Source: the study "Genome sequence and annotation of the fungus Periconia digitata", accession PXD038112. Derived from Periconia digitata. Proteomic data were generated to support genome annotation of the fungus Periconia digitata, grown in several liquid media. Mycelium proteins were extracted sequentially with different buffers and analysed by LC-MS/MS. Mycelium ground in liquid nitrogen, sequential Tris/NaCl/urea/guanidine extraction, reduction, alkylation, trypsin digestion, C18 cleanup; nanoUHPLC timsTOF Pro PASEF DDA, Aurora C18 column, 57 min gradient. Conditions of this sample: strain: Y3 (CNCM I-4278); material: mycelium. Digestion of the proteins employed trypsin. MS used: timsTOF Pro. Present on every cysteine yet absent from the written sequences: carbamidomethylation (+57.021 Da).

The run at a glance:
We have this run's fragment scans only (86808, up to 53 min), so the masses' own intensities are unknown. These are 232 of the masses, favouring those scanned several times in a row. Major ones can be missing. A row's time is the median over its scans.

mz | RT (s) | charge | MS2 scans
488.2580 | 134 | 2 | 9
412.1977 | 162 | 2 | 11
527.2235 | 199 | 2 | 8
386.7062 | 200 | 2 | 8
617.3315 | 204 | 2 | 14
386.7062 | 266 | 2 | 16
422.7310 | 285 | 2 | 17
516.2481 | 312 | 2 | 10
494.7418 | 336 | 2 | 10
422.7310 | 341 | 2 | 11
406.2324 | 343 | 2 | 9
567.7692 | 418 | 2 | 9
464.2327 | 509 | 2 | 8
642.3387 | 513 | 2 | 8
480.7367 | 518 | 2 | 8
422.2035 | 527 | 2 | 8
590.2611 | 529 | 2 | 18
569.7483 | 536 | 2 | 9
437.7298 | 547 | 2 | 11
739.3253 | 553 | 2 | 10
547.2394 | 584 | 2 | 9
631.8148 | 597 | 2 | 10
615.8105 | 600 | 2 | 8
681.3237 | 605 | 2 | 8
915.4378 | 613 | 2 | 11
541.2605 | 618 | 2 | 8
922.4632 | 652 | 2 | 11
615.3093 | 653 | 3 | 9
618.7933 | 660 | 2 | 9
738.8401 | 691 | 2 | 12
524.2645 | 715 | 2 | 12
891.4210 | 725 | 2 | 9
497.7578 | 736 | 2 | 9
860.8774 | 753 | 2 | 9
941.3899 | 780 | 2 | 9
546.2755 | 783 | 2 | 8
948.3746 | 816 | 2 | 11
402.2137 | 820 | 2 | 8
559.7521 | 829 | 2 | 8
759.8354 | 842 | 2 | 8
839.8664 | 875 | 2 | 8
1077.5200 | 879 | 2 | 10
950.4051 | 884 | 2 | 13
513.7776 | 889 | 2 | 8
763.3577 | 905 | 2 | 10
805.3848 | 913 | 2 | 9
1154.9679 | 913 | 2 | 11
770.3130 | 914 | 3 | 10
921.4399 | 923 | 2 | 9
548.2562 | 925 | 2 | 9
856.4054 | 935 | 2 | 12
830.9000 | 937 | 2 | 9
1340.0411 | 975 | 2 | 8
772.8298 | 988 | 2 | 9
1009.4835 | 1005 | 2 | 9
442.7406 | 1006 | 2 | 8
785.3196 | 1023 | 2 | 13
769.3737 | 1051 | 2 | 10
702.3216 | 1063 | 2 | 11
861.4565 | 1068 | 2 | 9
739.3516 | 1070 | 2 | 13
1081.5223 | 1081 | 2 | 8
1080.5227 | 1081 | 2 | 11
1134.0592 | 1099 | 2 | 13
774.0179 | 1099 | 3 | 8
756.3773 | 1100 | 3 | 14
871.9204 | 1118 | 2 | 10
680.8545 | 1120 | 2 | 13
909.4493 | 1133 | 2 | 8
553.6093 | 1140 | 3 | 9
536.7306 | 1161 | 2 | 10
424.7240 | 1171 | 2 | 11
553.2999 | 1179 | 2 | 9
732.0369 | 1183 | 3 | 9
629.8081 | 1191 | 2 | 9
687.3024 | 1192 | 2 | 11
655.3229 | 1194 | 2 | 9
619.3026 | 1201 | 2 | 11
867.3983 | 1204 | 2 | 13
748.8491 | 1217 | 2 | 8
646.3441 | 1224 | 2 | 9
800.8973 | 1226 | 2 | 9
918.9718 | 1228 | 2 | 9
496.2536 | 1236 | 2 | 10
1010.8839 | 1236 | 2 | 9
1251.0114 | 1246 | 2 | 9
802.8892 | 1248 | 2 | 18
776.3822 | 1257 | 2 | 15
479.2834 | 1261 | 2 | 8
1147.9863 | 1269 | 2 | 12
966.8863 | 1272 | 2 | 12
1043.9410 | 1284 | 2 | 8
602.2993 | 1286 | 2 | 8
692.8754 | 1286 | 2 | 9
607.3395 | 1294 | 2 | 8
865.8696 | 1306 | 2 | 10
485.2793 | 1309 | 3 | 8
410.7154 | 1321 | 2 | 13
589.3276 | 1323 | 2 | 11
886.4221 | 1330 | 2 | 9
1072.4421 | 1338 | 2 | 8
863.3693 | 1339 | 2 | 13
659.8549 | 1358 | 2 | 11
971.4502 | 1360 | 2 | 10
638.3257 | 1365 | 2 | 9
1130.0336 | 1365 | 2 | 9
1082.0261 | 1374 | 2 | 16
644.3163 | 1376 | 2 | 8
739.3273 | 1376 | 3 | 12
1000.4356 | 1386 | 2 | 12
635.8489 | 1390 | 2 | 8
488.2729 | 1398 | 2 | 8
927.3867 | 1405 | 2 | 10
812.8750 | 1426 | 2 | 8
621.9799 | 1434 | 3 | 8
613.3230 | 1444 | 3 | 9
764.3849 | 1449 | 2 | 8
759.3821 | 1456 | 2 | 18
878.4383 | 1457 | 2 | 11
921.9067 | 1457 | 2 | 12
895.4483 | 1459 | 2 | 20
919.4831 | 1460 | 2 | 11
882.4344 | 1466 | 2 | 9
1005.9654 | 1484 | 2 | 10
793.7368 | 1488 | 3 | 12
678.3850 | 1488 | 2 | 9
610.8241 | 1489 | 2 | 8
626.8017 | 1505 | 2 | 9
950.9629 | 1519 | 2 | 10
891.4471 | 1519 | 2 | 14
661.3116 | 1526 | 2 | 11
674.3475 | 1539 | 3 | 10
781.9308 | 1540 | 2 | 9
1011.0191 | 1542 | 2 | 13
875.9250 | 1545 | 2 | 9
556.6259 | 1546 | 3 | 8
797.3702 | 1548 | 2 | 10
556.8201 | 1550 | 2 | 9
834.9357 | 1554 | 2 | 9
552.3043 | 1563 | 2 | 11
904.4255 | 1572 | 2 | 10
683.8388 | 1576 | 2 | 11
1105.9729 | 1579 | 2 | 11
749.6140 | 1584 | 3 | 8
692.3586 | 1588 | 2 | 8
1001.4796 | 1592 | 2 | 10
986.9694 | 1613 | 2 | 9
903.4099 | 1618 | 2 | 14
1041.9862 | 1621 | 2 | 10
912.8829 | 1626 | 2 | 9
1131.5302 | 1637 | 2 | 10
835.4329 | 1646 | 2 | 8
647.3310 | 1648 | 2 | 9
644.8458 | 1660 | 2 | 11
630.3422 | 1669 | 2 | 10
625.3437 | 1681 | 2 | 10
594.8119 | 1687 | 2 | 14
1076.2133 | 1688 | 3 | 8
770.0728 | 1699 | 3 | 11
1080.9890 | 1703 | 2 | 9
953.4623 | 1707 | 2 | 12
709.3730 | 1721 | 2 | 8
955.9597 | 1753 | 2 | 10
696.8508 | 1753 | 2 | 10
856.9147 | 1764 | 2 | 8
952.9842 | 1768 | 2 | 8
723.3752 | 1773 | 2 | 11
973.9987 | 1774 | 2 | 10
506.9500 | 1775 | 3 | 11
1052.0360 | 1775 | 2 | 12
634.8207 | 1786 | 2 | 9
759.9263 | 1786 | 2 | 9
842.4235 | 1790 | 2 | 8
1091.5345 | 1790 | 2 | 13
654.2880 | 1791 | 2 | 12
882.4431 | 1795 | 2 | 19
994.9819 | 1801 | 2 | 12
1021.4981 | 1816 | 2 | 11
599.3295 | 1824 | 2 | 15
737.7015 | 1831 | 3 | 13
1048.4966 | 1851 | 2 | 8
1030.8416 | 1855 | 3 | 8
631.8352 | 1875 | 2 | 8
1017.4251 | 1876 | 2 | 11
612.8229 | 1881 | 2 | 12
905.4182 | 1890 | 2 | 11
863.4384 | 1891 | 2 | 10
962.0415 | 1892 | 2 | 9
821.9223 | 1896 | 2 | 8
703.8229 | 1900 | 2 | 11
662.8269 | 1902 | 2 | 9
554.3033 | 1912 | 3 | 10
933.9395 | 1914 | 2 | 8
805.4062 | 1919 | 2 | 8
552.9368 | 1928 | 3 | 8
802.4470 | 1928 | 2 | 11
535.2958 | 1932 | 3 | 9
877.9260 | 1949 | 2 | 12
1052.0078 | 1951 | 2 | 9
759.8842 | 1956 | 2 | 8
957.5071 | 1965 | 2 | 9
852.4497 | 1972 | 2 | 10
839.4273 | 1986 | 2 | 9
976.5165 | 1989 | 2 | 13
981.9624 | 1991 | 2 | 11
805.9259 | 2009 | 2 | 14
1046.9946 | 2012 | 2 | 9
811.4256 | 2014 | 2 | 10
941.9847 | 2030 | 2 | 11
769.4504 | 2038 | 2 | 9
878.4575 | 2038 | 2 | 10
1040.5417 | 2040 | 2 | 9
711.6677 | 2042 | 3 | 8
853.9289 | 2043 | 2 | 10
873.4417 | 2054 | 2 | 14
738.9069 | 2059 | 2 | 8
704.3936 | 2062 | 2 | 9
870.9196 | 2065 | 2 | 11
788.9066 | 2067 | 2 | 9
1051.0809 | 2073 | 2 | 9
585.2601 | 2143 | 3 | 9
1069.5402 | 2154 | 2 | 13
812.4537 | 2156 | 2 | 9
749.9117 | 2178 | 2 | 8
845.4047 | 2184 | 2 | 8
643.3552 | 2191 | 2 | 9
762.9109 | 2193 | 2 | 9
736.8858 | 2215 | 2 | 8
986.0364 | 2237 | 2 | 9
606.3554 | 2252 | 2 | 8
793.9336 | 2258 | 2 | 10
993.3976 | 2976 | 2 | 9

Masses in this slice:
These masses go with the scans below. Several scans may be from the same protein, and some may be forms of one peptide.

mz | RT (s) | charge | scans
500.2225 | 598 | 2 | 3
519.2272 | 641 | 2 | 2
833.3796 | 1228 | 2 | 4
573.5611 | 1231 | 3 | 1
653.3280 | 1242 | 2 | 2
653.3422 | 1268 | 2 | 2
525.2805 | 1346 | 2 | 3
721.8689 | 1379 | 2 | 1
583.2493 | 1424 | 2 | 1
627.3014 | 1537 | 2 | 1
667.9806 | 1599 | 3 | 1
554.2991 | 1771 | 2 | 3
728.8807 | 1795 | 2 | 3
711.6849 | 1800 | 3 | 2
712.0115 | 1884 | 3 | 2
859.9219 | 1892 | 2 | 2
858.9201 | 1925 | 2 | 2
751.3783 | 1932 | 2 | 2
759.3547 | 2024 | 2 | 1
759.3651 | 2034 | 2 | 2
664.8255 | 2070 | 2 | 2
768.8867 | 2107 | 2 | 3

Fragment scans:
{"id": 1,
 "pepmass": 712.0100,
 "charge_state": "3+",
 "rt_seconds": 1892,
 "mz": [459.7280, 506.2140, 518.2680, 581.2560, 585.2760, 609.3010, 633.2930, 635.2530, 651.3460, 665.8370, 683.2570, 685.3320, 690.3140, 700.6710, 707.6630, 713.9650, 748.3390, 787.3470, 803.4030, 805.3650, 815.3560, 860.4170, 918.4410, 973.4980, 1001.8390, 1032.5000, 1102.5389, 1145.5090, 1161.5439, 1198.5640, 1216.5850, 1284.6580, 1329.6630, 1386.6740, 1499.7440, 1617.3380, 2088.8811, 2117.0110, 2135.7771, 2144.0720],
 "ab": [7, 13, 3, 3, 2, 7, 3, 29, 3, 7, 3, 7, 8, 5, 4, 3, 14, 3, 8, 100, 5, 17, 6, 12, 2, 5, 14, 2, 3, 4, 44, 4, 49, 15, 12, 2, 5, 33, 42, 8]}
Peptide call: RPYTN[+0.9840]GLGLENIGLETDDR (99%)
Source protein: Dihydrolipoyl dehydrogenase (PDIGIT_LOCUS8031, A0A9W4XRK9)
Peak labels:
459.7280 y8++
506.2140 y4
518.2680 b4
633.2930 b5
635.2530 y5
685.3320 b13-NH3++
690.3140 b6
748.3390 y6
787.3470 y7-H2O
803.4030 b7
805.3650 y7
860.4170 b8
918.4410 y8
973.4980 b9
1032.5000 y9
1102.5389 b10
1161.5439 y10
1198.5640 b11-H2O
1216.5850 b11
1329.6630 b12
1386.6740 b13

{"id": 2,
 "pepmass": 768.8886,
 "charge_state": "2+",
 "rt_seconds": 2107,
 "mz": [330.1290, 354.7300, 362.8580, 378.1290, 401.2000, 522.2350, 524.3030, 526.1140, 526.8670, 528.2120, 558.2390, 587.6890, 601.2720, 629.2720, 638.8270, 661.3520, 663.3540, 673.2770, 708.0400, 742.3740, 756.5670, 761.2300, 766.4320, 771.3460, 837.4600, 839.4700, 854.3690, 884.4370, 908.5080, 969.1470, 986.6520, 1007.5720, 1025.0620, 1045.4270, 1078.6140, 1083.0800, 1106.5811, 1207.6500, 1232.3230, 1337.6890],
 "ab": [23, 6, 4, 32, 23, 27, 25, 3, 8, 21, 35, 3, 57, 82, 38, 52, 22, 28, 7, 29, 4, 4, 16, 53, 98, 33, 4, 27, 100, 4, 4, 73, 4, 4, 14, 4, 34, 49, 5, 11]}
Peptide call: AEEEAVAAIEYLTK (99%)
Source protein: Dihydrolipoyl dehydrogenase (PDIGIT_LOCUS8031, A0A9W4XRK9)
Peak labels:
330.1290 b3
524.3030 y4
629.2720 b6
766.4320 y6
771.3460 b8
837.4600 y7
884.4370 b9
908.5080 y8
1007.5720 y9
1078.6140 y10
1207.6500 y11

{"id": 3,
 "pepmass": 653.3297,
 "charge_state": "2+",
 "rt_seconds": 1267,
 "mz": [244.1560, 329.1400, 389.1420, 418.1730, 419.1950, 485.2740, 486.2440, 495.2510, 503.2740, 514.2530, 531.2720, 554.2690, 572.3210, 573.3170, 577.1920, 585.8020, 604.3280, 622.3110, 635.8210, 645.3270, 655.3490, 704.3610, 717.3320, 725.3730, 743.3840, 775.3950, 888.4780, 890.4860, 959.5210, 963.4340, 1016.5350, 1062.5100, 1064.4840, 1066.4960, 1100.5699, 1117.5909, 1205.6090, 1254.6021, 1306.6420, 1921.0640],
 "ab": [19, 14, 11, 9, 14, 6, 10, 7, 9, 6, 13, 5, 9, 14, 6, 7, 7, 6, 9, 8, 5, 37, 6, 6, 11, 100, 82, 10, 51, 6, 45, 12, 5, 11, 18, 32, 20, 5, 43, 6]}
Peptide call: TSTGAIAMTEVPK (99%)
Source protein: Dihydrolipoyl dehydrogenase (PDIGIT_LOCUS8031, A0A9W4XRK9)
Peak labels:
329.1400 b4-H2O
503.2740 a6
531.2720 b6
573.3170 y5
704.3610 y6
775.3950 y7
888.4780 y8
959.5210 y9
963.4340 b10
1016.5350 y10
1062.5100 b11
1100.5699 y11-NH3
1117.5909 y11

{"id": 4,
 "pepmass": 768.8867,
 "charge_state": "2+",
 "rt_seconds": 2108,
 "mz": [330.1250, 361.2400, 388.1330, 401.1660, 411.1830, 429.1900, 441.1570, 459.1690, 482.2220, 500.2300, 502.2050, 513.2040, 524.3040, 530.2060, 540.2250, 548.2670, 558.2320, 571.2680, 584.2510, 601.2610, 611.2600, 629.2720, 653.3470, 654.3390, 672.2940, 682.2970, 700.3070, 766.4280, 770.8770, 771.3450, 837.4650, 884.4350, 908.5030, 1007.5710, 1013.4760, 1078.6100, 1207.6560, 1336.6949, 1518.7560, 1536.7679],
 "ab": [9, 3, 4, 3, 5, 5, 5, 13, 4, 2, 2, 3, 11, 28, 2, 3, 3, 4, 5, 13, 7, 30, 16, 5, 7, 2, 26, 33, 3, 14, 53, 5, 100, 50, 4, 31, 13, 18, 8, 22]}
The same precursor as scan 2 and at about the same time. Shared peaks include that scan's b9, y4, y6, y7, y8, y9, y10 and y11.
Peptide call: AEEEAVAAIEYLTK (99%)
Source protein: Dihydrolipoyl dehydrogenase (PDIGIT_LOCUS8031, A0A9W4XRK9)
Peak labels:
330.1250 b3
361.2400 y3
388.1330 internal EEE
441.1570 b4-H2O
459.1690 b4
524.3040 y4
530.2060 b5
611.2600 b6-H2O
629.2720 b6
653.3470 y5
682.2970 b7-H2O
700.3070 b7
766.4280 y6
771.3450 b8
837.4650 y7
884.4350 b9
908.5030 y8
1007.5710 y9
1013.4760 b10
1078.6100 y10
1207.6560 y11
1336.6949 y12
1536.7679 p

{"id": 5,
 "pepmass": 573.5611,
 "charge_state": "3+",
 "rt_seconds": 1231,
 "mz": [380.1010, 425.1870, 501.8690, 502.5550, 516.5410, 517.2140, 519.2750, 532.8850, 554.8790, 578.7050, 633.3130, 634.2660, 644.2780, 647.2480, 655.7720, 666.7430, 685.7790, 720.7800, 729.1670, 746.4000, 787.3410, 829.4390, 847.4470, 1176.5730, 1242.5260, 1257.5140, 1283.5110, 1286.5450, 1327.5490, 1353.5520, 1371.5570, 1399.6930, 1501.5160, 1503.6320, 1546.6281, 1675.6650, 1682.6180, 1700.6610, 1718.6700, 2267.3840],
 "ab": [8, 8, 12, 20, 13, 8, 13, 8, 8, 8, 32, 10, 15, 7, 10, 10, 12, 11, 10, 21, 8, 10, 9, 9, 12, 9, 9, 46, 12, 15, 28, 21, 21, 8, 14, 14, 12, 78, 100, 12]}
Peptide call: GDMEGETVTINTEAAK with an iron(III) ion in place of three protons (+52.911 Da) (unlocalised) (40%)
Source protein: Dihydrolipoyl dehydrogenase (PDIGIT_LOCUS8031, A0A9W4XRK9), if the peptide is right
Peak labels:
519.2750 y5
633.3130 y6
746.4000 y7
829.4390 y8-H2O
847.4470 y8
1286.5450 y12
1501.5160 b14
1546.6281 y14
1718.6700 p

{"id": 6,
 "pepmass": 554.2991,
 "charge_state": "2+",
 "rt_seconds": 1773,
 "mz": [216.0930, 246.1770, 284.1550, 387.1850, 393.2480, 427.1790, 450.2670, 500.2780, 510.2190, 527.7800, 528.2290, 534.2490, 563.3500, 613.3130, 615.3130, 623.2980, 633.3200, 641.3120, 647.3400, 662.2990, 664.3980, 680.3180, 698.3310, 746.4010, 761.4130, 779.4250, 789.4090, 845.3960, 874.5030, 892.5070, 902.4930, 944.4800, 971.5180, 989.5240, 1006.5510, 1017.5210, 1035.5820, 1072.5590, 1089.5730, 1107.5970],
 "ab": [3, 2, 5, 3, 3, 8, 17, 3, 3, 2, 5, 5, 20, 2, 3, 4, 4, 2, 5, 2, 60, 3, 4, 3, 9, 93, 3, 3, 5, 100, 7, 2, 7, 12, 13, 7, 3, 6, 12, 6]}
Peptide call: TNLDTLGFVK (99%)
Source protein: Dihydrolipoyl dehydrogenase (PDIGIT_LOCUS8031, A0A9W4XRK9)
Peak labels:
216.0930 b2
246.1770 y2
387.1850 internal DTLG
393.2480 y3
427.1790 b4-NH3
450.2670 y4
528.2290 b5-NH3
563.3500 y5
641.3120 b6-NH3
664.3980 y6
698.3310 b7-NH3
761.4130 y7-H2O
779.4250 y7
845.3960 b8-NH3
874.5030 y8-H2O
892.5070 y8
989.5240 y9-NH3
1006.5510 y9
1107.5970 p

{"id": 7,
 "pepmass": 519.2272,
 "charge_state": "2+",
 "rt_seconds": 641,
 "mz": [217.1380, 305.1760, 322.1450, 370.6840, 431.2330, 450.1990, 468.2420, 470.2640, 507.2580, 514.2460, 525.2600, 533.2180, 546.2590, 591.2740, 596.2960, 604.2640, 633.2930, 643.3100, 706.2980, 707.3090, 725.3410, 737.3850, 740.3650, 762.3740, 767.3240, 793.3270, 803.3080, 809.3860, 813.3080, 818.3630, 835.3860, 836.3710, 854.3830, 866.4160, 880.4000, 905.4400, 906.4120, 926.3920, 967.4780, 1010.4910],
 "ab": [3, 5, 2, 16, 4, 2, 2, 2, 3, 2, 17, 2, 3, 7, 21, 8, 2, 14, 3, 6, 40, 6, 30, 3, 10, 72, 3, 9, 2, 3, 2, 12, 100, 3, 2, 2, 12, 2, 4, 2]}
Peptide call: MLSDAETDR (98%)
Source protein: Dihydrolipoyl dehydrogenase (PDIGIT_LOCUS8031, A0A9W4XRK9)
Peak labels:
217.1380 a2
591.2740 y5
706.2980 y6
793.3270 y7
906.4120 y8

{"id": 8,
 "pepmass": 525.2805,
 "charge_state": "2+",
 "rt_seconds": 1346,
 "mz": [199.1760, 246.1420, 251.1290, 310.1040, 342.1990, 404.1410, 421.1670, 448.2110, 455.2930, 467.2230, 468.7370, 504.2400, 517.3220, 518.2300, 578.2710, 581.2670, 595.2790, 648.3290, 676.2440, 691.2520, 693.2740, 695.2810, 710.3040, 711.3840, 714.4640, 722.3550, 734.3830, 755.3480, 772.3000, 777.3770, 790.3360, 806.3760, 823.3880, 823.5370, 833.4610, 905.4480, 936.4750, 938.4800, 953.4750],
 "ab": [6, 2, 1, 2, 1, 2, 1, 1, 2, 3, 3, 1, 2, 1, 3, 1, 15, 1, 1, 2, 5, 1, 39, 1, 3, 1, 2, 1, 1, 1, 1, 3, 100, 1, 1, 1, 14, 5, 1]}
Peptide call: LIIDQEYR (99%)
Source protein: Dihydrolipoyl dehydrogenase (PDIGIT_LOCUS8031, A0A9W4XRK9)
Peak labels:
199.1760 a2
342.1990 internal IID
421.1670 internal QEY
455.2930 b4
467.2230 y3
468.7370 y7++
595.2790 y4
693.2740 y5-NH3
710.3040 y5
806.3760 y6-NH3
823.3880 y6
936.4750 y7

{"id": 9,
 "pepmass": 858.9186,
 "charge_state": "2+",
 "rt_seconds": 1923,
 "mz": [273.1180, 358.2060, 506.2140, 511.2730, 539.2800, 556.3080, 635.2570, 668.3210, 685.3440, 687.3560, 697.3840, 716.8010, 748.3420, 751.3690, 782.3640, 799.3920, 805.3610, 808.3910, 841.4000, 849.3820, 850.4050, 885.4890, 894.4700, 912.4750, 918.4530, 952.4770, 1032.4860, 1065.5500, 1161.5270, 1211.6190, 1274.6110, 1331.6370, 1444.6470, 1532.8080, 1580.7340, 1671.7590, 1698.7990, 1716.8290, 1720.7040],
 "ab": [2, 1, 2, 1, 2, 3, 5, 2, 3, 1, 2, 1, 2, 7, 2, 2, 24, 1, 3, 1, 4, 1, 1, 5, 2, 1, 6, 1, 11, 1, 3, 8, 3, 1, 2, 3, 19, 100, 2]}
Against scan 1, the neutral mass is about 417.19 Da lighter. Shared peaks include that scan's y4, y5, y6, y7, y8, y9 and y10. Moved by the same mass: that scan's b9 to 556.3080 (b6 here), b10 to 685.3440 (b7 here), b11 to 799.3920 (b8 here), b12 to 912.4750 (b9 here).
Peptide call: TNGLGLENIGLETDDR (99%)
Source protein: Dihydrolipoyl dehydrogenase (PDIGIT_LOCUS8031, A0A9W4XRK9)
Peak labels:
273.1180 b3
506.2140 y4
539.2800 b6-NH3
556.3080 b6
635.2570 y5
668.3210 b7-NH3
685.3440 b7
748.3420 y6
751.3690 y14++
782.3640 b8-NH3
799.3920 b8
805.3610 y7
808.3910 y15++
850.4050 p-NH3++
894.4700 b9-H2O
912.4750 b9
918.4530 y8
952.4770 b10-NH3
1032.4860 y9
1065.5500 b11-NH3
1161.5270 y10
1211.6190 b12
1274.6110 y11
1331.6370 y12
1716.8290 p

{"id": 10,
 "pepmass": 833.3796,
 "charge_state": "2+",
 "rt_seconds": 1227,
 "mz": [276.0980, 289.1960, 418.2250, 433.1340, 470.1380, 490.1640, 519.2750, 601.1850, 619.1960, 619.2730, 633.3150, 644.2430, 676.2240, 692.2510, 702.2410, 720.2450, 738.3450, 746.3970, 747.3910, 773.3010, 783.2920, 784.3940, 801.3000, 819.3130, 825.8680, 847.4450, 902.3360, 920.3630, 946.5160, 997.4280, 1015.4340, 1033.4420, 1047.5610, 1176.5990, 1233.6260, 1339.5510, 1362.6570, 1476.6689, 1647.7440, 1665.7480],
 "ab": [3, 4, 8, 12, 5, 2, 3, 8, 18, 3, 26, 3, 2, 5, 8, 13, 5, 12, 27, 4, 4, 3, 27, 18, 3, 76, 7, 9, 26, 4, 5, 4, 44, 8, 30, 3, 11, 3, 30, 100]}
Peptide call: GDMEGETVTINTEAAK (99%)
Source protein: Dihydrolipoyl dehydrogenase (PDIGIT_LOCUS8031, A0A9W4XRK9)
Peak labels:
276.0980 a3
418.2250 y4
433.1340 b4
490.1640 b5
519.2750 y5
601.1850 b6-H2O
619.1960 b6
633.3150 y6
692.2510 a7
702.2410 b7-H2O
720.2450 b7
738.3450 y14-H2O++
746.3970 y7
801.3000 b8-H2O
819.3130 b8
847.4450 y8
902.3360 b9-H2O
920.3630 b9
946.5160 y9
1015.4340 b10-H2O
1033.4420 b10
1047.5610 y10
1176.5990 y11
1233.6260 y12
1362.6570 y13
1476.6689 y14-NH3
1665.7480 p

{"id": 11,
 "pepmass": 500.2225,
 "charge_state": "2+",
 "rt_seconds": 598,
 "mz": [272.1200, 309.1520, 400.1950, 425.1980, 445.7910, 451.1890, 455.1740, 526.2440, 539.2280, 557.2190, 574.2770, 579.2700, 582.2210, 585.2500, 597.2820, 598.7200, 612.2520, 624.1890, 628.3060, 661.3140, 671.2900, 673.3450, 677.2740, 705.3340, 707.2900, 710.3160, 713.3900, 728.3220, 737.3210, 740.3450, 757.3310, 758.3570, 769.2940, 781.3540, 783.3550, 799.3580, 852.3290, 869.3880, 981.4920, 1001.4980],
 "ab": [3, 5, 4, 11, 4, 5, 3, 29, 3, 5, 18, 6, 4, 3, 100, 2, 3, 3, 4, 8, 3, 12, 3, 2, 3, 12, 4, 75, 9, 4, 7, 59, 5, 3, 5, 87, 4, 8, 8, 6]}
Peptide call: EAAMATYDK (99%)
Source protein: Dihydrolipoyl dehydrogenase (PDIGIT_LOCUS8031, A0A9W4XRK9)
Peak labels:
272.1200 b3
425.1980 y3
526.2440 y4
579.2700 y5-H2O
597.2820 y5
710.3160 y6-H2O
728.3220 y6
781.3540 y7-H2O
799.3580 y7

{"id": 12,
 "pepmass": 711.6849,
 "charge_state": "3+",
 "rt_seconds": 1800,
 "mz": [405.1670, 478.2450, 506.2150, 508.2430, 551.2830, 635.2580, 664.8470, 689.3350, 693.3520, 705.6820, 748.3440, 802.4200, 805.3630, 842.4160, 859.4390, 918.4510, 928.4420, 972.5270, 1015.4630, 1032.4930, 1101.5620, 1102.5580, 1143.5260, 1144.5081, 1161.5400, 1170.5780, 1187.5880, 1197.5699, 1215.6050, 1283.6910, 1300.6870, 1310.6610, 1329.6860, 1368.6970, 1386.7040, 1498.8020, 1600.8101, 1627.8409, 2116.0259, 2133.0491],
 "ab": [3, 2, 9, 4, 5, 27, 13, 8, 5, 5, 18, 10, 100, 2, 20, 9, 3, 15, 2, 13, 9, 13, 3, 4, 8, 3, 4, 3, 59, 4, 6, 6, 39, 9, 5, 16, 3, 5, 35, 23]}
Relative to scan 1, this peptide measures about 0.98 Da lighter. The peaks in common include that scan's y4, y5, y6, y7, y8, y9 and y10. Moved by the same mass: scan 1's b6 to 689.3350, b7 to 802.4200, b8 to 859.4390, b9 to 972.5270, b10 to 1101.5620.
Peptide call: RPYTNGLGLENIGLETDDR (99%)
Source protein: Dihydrolipoyl dehydrogenase (PDIGIT_LOCUS8031, A0A9W4XRK9)
Peak labels:
405.1670 y3
478.2450 b9-NH3++
506.2150 y4
508.2430 y9-NH3++
551.2830 b10++
635.2580 y5
664.8470 b12++
689.3350 b6
693.3520 b13++
705.6820 p-H2O+++
748.3440 y6
802.4200 b7
805.3630 y7
842.4160 b8-NH3
859.4390 b8
918.4510 y8
972.5270 b9
1015.4630 y9-NH3
1032.4930 y9
1101.5620 b10
1143.5260 y10-H2O
1144.5081 y10-NH3
1161.5400 y10
1215.6050 b11
1310.6610 b12-H2O
1368.6970 b13-NH3
1498.8020 b14
1627.8409 b15
2133.0491 p

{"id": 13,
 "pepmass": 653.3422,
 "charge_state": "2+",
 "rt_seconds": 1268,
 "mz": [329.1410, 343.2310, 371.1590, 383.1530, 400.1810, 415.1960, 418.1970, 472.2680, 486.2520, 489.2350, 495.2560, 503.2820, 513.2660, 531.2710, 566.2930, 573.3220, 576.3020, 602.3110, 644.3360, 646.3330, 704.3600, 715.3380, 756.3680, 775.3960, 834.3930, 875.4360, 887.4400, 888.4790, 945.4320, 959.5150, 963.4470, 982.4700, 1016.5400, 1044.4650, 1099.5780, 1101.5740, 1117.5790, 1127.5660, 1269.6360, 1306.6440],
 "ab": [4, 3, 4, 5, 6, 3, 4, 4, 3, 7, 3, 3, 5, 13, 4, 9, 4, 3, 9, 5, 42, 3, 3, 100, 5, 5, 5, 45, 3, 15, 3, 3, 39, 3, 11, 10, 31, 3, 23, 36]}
Same precursor as scan 3 and at about the same time. The peaks in common include that scan's b10, y5, y6, y7, y8, y9, y10 and y11.
Peptide call: TSTGAIAMTEVPK (99%)
Source protein: Dihydrolipoyl dehydrogenase (PDIGIT_LOCUS8031, A0A9W4XRK9)
Peak labels:
329.1410 b4-H2O
343.2310 y3
400.1810 b5-H2O
418.1970 b5
472.2680 y4
503.2820 a6
513.2660 b6-H2O
531.2710 b6
573.3220 y5
602.3110 b7
644.3360 p-H2O++
704.3600 y6
715.3380 b8-H2O
775.3960 y7
834.3930 b9
888.4790 y8
945.4320 b10-H2O
959.5150 y9
963.4470 b10
1016.5400 y10
1099.5780 y11-H2O
1117.5790 y11

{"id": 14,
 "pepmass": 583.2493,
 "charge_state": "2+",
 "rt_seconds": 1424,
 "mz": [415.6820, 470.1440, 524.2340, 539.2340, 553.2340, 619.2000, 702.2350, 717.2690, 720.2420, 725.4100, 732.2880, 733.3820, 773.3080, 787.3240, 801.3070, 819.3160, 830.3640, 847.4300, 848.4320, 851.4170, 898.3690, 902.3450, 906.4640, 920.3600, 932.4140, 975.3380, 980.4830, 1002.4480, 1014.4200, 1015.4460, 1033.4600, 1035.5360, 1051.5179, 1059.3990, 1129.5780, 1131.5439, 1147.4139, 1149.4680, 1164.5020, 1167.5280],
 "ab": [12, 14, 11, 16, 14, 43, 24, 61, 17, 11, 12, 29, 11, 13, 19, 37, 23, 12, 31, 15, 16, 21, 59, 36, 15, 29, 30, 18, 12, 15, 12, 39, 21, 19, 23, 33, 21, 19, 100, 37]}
Compared with scan 10, the neutral mass is about 500.26 Da lighter. The peaks in common include scan 10's b6, b7, b8, b9 and b10. Shifted by that mass: scan 10's y12 to 733.3820 (y7 here).
Peptide call: GDMEGETVTIN (99%)
Source protein: Dihydrolipoyl dehydrogenase (PDIGIT_LOCUS8031, A0A9W4XRK9)
Peak labels:
619.2000 b6
702.2350 b7-H2O
720.2420 b7
733.3820 y7
801.3070 b8-H2O
819.3160 b8
902.3450 b9-H2O
920.3600 b9
1015.4460 b10-H2O
1033.4600 b10

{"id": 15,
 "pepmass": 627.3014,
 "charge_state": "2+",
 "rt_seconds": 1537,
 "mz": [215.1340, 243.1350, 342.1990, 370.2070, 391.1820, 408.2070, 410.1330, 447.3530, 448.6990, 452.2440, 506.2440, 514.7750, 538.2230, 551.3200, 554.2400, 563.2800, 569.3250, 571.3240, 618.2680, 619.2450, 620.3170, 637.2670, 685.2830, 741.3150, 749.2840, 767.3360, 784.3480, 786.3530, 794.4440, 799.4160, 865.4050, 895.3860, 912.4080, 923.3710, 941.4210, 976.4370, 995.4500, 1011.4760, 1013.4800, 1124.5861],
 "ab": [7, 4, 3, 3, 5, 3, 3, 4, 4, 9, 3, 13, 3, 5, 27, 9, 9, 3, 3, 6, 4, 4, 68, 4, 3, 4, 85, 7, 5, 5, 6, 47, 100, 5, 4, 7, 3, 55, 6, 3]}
Peptide call: ELVQVMYDEK (99%)
Source protein: Uncharacterized protein (PDIGIT_LOCUS4947, A0A9W4UA70)
Peak labels:
215.1340 a2
243.1350 b2
342.1990 b3
391.1820 y3
410.1330 internal MYD
452.2440 b4-H2O
506.2440 y8++
551.3200 b5-H2O
554.2400 y4
569.3250 b5
685.2830 y5
767.3360 y6-NH3
784.3480 y6
895.3860 y7-NH3
912.4080 y7
1011.4760 y8
1124.5861 y9

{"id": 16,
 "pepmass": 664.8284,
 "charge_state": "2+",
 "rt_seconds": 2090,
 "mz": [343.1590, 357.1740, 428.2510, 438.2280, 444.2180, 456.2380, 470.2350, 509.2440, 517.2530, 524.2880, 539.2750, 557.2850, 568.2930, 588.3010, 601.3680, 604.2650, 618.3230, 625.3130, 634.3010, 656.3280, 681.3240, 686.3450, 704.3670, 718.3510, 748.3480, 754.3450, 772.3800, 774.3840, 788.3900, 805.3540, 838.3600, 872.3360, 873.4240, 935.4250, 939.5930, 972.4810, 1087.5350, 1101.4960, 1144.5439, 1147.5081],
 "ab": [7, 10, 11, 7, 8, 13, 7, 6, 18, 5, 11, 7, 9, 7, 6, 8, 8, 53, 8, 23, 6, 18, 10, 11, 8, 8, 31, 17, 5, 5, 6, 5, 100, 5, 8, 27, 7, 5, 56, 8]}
Peptide call: AIGDVTFGPMLAH (99%)
Source protein: Dihydrolipoyl dehydrogenase (PDIGIT_LOCUS8031, A0A9W4XRK9)
Peak labels:
357.1740 b4
428.2510 a5
438.2280 b5-H2O
456.2380 b5
539.2750 b6-H2O
557.2850 b6
568.2930 y5
625.3130 y6
656.3280 p-NH3++
686.3450 b7-H2O
704.3670 b7
772.3800 y7
873.4240 y8
972.4810 y9
1087.5350 y10
1144.5439 y11

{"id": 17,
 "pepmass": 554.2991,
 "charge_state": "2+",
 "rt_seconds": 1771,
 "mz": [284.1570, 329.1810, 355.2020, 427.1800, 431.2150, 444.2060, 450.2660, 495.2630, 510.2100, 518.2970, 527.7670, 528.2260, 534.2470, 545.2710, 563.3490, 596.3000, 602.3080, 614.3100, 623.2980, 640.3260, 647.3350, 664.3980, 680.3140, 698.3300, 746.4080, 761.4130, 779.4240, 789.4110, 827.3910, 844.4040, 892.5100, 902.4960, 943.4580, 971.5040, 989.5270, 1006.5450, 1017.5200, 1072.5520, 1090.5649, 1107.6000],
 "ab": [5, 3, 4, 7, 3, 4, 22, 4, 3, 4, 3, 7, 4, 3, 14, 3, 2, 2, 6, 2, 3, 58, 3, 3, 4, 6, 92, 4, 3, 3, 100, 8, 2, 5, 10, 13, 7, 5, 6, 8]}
Same precursor as scan 6 and at about the same time. Recurring here: that scan's y4, y5, y6, y7, y8 and y9.
Peptide call: TNLDTLGFVK (99%)
Source protein: Dihydrolipoyl dehydrogenase (PDIGIT_LOCUS8031, A0A9W4XRK9)
Peak labels:
329.1810 b3
427.1800 b4-NH3
444.2060 b4
450.2660 y4
495.2630 y9-NH3++
528.2260 b5-NH3
563.3490 y5
640.3260 b6-H2O
664.3980 y6
698.3300 b7-NH3
761.4130 y7-H2O
779.4240 y7
844.4040 b8-H2O
892.5100 y8
989.5270 y9-NH3
1006.5450 y9
1107.6000 p

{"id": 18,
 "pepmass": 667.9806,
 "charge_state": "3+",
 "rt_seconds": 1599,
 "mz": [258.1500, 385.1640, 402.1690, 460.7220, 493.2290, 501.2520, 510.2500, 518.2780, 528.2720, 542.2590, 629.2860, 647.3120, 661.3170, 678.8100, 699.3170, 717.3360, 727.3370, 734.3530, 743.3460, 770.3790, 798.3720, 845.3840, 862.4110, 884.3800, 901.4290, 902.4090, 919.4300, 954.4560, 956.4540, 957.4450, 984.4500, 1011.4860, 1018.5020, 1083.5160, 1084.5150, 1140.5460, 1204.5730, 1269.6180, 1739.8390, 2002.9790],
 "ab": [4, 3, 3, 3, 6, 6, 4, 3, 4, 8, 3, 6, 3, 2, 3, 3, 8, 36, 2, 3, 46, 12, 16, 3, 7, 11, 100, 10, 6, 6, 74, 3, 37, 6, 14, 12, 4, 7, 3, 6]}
Peptide call: YTHPEVAWVGQSEEELK (99%)
Source protein: Dihydrolipoyl dehydrogenase (PDIGIT_LOCUS8031, A0A9W4XRK9)
Peak labels:
402.1690 b3
501.2520 y4-NH3
518.2780 y4
542.2590 b9++
647.3120 y5
727.3370 b6
734.3530 y6
770.3790 a7
798.3720 b7
845.3840 y7-NH3
862.4110 y7
901.4290 y8-H2O
902.4090 y8-NH3
919.4300 y8
956.4540 a8
984.4500 b8
1018.5020 y9
1083.5160 b9
1140.5460 b10
1204.5730 y10

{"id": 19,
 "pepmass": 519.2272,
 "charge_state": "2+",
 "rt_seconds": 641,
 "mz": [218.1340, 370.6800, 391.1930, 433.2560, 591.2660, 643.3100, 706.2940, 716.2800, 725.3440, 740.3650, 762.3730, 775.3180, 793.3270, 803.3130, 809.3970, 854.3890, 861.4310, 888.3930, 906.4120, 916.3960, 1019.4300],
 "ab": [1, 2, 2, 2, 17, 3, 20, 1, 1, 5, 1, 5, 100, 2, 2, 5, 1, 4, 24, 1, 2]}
Same precursor as scan 7 and at about the same time. Shared peaks include that scan's y5, y6, y7 and y8.
Peptide call: MLSDAETDR (99%)
Source protein: Dihydrolipoyl dehydrogenase (PDIGIT_LOCUS8031, A0A9W4XRK9)
Peak labels:
391.1930 y3
591.2660 y5
706.2940 y6
775.3180 y7-H2O
793.3270 y7
888.3930 y8-H2O
906.4120 y8

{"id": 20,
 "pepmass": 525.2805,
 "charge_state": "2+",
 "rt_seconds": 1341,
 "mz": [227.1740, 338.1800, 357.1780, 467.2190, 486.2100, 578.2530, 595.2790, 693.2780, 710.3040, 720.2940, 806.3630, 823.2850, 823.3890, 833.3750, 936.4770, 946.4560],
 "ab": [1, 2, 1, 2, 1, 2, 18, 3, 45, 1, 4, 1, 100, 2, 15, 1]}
The same precursor as scan 8 and at about the same time. Recurring here: scan 8's y3, y4, y5, y6 and y7.
Peptide call: LIIDQEYR (99%)
Source protein: Dihydrolipoyl dehydrogenase (PDIGIT_LOCUS8031, A0A9W4XRK9)
Peak labels:
227.1740 b2
338.1800 y2
467.2190 y3
578.2530 y4-NH3
595.2790 y4
693.2780 y5-NH3
710.3040 y5
806.3630 y6-NH3
823.3890 y6
936.4770 y7

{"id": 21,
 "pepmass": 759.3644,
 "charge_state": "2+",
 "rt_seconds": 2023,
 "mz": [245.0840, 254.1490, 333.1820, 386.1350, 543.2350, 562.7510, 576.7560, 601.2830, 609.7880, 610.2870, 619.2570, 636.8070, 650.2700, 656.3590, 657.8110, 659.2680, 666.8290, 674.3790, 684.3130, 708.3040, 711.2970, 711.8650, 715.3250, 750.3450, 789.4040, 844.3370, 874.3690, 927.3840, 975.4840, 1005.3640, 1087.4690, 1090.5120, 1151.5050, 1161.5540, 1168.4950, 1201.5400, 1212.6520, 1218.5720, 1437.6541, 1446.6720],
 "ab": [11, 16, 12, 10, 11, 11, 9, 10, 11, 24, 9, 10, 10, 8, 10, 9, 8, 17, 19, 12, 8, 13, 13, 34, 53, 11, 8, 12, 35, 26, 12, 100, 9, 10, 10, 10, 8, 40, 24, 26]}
Peptide call: ADIQDWDELVASR (99%)
Source protein: Retinoic acid induced 16-like protein-domain-containing protein (PDIGIT_LOCUS10431, A0A9W4UJV9)
Peak labels:
333.1820 y3
543.2350 b5
601.2830 y10-NH3++
609.7880 y10++
656.3590 y6-H2O
657.8110 y11-NH3++
674.3790 y6
711.2970 b6-H2O
715.3250 y12-NH3++
750.3450 p-H2O++
789.4040 y7
844.3370 b7
975.4840 y8
1090.5120 y9
1168.4950 b10-NH3
1201.5400 y10-NH3
1218.5720 y10
1446.6720 y12

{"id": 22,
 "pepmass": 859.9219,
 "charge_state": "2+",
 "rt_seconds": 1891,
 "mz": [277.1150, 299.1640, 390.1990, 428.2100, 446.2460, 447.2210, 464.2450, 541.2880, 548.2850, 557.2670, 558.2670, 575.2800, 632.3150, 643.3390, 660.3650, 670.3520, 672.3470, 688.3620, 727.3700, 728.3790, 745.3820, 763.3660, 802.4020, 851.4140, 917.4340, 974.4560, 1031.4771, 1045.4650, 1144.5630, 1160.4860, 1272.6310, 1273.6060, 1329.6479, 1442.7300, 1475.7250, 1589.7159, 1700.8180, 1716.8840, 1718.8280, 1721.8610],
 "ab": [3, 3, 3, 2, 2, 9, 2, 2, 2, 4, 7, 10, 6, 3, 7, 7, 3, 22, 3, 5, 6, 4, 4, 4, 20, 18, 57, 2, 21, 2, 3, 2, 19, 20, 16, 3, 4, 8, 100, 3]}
Peptide call: EFLGQIGGPGMDAEVAK (99%)
Source protein: Dihydrolipoyl dehydrogenase (PDIGIT_LOCUS8031, A0A9W4XRK9)
Peak labels:
277.1150 b2
390.1990 b3
447.2210 b4
557.2670 b5-H2O
575.2800 b5
632.3150 y6
660.3650 a6
670.3520 b6-H2O
688.3620 b6
727.3700 b7-H2O
745.3820 b7
763.3660 y7
802.4020 b8
851.4140 p-NH3++
917.4340 y9
974.4560 y10
1031.4771 y11
1144.5630 y12
1272.6310 y13
1273.6060 b13
1329.6479 y14
1442.7300 y15
1718.8280 p

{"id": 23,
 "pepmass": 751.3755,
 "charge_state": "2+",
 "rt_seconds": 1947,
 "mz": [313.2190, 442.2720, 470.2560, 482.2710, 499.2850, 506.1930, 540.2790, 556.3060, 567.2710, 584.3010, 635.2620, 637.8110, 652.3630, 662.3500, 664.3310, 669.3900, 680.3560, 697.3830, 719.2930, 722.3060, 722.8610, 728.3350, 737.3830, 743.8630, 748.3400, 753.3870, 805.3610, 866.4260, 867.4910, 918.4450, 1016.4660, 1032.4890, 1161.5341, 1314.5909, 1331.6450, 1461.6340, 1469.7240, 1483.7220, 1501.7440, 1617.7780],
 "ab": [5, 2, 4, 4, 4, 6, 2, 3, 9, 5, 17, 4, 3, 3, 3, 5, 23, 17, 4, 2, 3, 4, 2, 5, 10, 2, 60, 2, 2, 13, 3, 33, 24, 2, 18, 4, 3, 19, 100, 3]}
Relative to scan 9, this peptide measures about 215.09 Da lighter. The peaks in common include scan 9's y5, y6, y7, y8, y9, y10 and y12. Moved by the same mass: scan 9's b7 to 470.2560 (b5 here), b8 to 584.3010 (b6 here), b9 to 697.3830 (b7 here).
Peptide call: GLGLENIGLETDDR (99%)
Source protein: Dihydrolipoyl dehydrogenase (PDIGIT_LOCUS8031, A0A9W4XRK9)
Peak labels:
470.2560 b5
556.3060 a6
567.2710 b6-NH3
584.3010 b6
635.2620 y5
637.8110 y11++
669.3900 a7
680.3560 b7-NH3
697.3830 b7
722.8610 y13++
737.3830 b8-NH3
748.3400 y6
805.3610 y7
867.4910 b9
918.4450 y8
1032.4890 y9
1161.5341 y10
1314.5909 y12-NH3
1331.6450 y12
1501.7440 p

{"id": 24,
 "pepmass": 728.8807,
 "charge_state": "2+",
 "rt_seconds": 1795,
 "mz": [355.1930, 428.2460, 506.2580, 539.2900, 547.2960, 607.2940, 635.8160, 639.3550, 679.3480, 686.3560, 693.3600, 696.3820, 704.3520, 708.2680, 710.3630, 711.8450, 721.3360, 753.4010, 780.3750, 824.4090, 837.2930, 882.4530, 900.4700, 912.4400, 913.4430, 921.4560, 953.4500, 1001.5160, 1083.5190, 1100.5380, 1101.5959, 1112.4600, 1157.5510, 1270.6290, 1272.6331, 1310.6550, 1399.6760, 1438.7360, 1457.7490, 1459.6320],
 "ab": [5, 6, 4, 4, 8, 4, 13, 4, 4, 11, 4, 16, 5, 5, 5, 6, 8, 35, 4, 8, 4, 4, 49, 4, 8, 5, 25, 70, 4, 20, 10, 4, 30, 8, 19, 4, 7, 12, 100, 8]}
Compared with scan 16, this peptide measures about 128.10 Da heavier. The peaks in common include that scan's b7. Shifted by that mass: that scan's y5 to 696.3820 (y6 here), y6 to 753.4010 (y7 here), y7 to 900.4700 (y8 here), y8 to 1001.5160 (y9 here), y11 to 1272.6331 (y12 here).
Peptide call: AIGDVTFGPMLAHK (99%)
Source protein: Dihydrolipoyl dehydrogenase (PDIGIT_LOCUS8031, A0A9W4XRK9)
Peak labels:
679.3480 y6-NH3
693.3600 y13++
696.3820 y6
704.3520 b7
753.4010 y7
900.4700 y8
1001.5160 y9
1272.6331 y12
1310.6550 b13

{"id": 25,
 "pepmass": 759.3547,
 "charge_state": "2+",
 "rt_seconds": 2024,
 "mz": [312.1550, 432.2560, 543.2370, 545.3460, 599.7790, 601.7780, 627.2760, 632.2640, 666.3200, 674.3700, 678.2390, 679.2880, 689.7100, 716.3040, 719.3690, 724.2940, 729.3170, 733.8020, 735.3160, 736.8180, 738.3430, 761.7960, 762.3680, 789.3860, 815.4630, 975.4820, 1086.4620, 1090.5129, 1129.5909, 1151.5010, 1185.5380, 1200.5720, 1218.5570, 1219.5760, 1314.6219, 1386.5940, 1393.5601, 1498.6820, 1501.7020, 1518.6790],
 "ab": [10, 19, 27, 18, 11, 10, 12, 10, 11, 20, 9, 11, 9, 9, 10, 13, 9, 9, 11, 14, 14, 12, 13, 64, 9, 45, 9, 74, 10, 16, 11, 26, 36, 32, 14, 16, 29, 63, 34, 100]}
The same precursor as scan 21 and at about the same time. Shared peaks include scan 21's b5, y6, y8, y9 and y10.
Peptide call: ADIQDWDELVASR (99%)
Source protein: Retinoic acid induced 16-like protein-domain-containing protein (PDIGIT_LOCUS10431, A0A9W4UJV9)
Peak labels:
432.2560 y4
543.2370 b5
545.3460 y5
666.3200 y11++
674.3700 y6
729.3170 b6
975.4820 y8
1086.4620 b9
1090.5129 y9
1185.5380 b10
1200.5720 y10-H2O
1218.5570 y10
1314.6219 y11-NH3

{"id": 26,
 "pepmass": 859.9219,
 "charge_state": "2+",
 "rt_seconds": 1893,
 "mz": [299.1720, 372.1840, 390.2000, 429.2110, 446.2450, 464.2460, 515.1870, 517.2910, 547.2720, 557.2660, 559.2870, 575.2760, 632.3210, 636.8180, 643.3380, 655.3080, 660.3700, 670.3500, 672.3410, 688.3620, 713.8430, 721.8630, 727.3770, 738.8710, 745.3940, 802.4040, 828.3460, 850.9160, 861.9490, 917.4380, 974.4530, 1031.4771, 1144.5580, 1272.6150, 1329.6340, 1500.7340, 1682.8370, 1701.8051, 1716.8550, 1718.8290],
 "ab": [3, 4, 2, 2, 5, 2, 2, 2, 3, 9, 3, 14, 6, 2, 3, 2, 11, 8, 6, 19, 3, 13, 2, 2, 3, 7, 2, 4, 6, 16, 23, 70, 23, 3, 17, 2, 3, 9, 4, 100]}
Same precursor as scan 22 and at about the same time. The peaks in common include scan 22's b8, y6, y9, y10, y11, y12, y13 and y14.
Peptide call: EFLGQIGGPGMDAEVAK (99%)
Source protein: Dihydrolipoyl dehydrogenase (PDIGIT_LOCUS8031, A0A9W4XRK9)
Peak labels:
299.1720 internal LGQ
390.2000 b3
429.2110 b4-H2O
517.2910 y5
557.2660 b5-H2O
575.2760 b5
632.3210 y6
636.8180 y13++
660.3700 a6
670.3500 b6-H2O
688.3620 b6
721.8630 y15++
727.3770 b7-H2O
802.4040 b8
850.9160 p-H2O++
917.4380 y9
974.4530 y10
1031.4771 y11
1144.5580 y12
1272.6150 y13
1329.6340 y14
1718.8290 p

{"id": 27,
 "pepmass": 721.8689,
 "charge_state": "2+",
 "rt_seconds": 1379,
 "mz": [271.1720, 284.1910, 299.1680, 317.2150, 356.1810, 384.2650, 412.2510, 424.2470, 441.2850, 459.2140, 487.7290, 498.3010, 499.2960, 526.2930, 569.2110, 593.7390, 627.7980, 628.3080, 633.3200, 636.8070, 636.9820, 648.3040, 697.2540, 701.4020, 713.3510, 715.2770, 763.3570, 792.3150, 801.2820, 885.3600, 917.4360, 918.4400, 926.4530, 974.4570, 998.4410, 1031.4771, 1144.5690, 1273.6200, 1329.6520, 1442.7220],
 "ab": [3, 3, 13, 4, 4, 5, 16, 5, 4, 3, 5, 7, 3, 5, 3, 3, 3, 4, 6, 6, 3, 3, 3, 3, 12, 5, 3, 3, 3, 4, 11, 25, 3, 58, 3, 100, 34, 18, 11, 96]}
Relative to scan 22, the neutral mass is about 276.11 Da lighter. The peaks in common include that scan's y7, y9, y10, y11, y12 and y14. Moved by the same mass: that scan's b5 to 299.1680 (b3 here), b6 to 412.2510 (b4 here), b8 to 526.2930 (b6 here).
Peptide call: LGQIGGPGMDAEVAK (99%)
Source protein: Dihydrolipoyl dehydrogenase (PDIGIT_LOCUS8031, A0A9W4XRK9)
Peak labels:
271.1720 a3
299.1680 b3
317.2150 y3
412.2510 b4
459.2140 y9++
487.7290 y10++
498.3010 a6
499.2960 y5-H2O
526.2930 b6
627.7980 y13-H2O++
628.3080 y13-NH3++
636.8070 y13++
713.3510 p-NH3++
763.3570 y7
917.4360 y9
926.4530 b10
974.4570 y10
1031.4771 y11
1144.5690 y12
1329.6520 y14
1442.7220 p

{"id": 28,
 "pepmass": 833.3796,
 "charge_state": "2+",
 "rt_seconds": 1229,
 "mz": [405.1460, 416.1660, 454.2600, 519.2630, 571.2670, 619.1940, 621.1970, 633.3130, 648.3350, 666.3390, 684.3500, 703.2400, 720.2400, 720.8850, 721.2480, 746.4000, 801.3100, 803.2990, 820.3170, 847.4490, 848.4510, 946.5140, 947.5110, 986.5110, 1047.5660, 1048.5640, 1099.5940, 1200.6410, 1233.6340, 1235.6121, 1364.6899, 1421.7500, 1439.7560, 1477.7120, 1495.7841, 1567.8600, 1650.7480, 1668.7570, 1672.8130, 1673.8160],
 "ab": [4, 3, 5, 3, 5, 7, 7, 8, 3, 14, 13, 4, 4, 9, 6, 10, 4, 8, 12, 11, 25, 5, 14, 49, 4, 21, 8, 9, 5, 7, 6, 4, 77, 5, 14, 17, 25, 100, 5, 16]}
The same precursor as scan 10 and at about the same time. Shared peaks include that scan's b6, b7, y6, y7, y8, y9, y10 and y12.
Peptide call: GDMEGETVTINTEAAK (90%)
Source protein: Dihydrolipoyl dehydrogenase (PDIGIT_LOCUS8031, A0A9W4XRK9)
Peak labels:
619.1940 b6
633.3130 y6
720.2400 b7
746.4000 y7
801.3100 b8-H2O
847.4490 y8
946.5140 y9
1047.5660 y10
1233.6340 y12

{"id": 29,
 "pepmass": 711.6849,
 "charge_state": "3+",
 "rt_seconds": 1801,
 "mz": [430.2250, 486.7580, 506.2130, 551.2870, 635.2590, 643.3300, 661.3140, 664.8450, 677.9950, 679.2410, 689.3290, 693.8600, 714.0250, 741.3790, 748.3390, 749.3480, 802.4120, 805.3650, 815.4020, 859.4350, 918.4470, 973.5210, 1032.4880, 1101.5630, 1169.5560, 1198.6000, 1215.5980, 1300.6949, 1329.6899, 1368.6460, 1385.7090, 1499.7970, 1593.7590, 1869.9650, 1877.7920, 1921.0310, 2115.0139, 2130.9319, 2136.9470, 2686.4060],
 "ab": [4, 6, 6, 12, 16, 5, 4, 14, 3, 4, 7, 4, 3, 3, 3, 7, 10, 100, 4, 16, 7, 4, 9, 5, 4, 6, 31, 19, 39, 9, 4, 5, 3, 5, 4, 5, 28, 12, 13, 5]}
The same precursor as scan 12 and at about the same time. Recurring here: scan 12's b11, b12++, y4, y5, y6, y7, y8 and y9.
Peptide call: RPYTNGLGLENIGLETDDR (99%)
Source protein: Dihydrolipoyl dehydrogenase (PDIGIT_LOCUS8031, A0A9W4XRK9)
Peak labels:
430.2250 b8++
486.7580 b9++
506.2130 y4
551.2870 b10++
635.2590 y5
664.8450 b12++
689.3290 b6
741.3790 b14-NH3++
748.3390 y6
802.4120 b7
805.3650 y7
859.4350 b8
918.4470 y8
1032.4880 y9
1101.5630 b10
1215.5980 b11
1385.7090 b13

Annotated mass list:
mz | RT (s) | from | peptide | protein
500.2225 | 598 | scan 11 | EAAMATYDK | Dihydrolipoyl dehydrogenase (A0A9W4XRK9)
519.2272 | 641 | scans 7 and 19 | MLSDAETDR | Dihydrolipoyl dehydrogenase (A0A9W4XRK9)
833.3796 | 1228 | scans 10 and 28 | GDMEGETVTINTEAAK | Dihydrolipoyl dehydrogenase (A0A9W4XRK9)
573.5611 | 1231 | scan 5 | GDMEGETVTINTEAAK with an iron(III) ion in place of three protons (+52.911 Da); the site is not settled (only a guess) | Dihydrolipoyl dehydrogenase (A0A9W4XRK9), if the peptide is right
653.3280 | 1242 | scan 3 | TSTGAIAMTEVPK | Dihydrolipoyl dehydrogenase (A0A9W4XRK9)
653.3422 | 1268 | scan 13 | TSTGAIAMTEVPK | Dihydrolipoyl dehydrogenase (A0A9W4XRK9)
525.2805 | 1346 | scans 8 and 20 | LIIDQEYR | Dihydrolipoyl dehydrogenase (A0A9W4XRK9)
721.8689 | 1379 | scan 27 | LGQIGGPGMDAEVAK | Dihydrolipoyl dehydrogenase (A0A9W4XRK9)
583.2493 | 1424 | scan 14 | GDMEGETVTIN | Dihydrolipoyl dehydrogenase (A0A9W4XRK9)
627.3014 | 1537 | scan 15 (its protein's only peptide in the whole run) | ELVQVMYDEK | Uncharacterized protein (A0A9W4UA70) (rests on one peptide)
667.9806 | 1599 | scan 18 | YTHPEVAWVGQSEEELK | Dihydrolipoyl dehydrogenase (A0A9W4XRK9)
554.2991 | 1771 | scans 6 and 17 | TNLDTLGFVK | Dihydrolipoyl dehydrogenase (A0A9W4XRK9)
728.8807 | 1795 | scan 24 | AIGDVTFGPMLAHK | Dihydrolipoyl dehydrogenase (A0A9W4XRK9)
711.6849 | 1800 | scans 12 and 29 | RPYTNGLGLENIGLETDDR | Dihydrolipoyl dehydrogenase (A0A9W4XRK9)
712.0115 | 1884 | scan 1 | RPYTN[+0.9840]GLGLENIGLETDDR | Dihydrolipoyl dehydrogenase (A0A9W4XRK9)
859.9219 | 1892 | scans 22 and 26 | EFLGQIGGPGMDAEVAK | Dihydrolipoyl dehydrogenase (A0A9W4XRK9)
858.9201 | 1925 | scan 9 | TNGLGLENIGLETDDR | Dihydrolipoyl dehydrogenase (A0A9W4XRK9)
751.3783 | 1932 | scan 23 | GLGLENIGLETDDR | Dihydrolipoyl dehydrogenase (A0A9W4XRK9)
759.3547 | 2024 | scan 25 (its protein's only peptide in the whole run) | ADIQDWDELVASR | Retinoic acid induced 16-like protein-domain-containing protein (A0A9W4UJV9) (rests on one peptide)
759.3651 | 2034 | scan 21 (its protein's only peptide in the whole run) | ADIQDWDELVASR | Retinoic acid induced 16-like protein-domain-containing protein (A0A9W4UJV9) (rests on one peptide)
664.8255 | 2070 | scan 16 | AIGDVTFGPMLAH | Dihydrolipoyl dehydrogenase (A0A9W4XRK9)
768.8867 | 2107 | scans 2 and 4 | AEEEAVAAIEYLTK | Dihydrolipoyl dehydrogenase (A0A9W4XRK9)

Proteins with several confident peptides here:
- Scans 1, 2, 3, 4, 6, 7, 8, 9, 10, 11, 12, 13, 14, 16, 17, 18, 19, 20, 22, 23, 24, 26, 27, 28 and 29: 16 peptides of Dihydrolipoyl dehydrogenase (PDIGIT_LOCUS8031, A0A9W4XRK9). These scans cover residues 205-217, 246-262, 284-299, 318-336, 339-346, 354-381, 396-412, 433-451 and 498-506 of its 510 residues. Scan 5 may belong here too.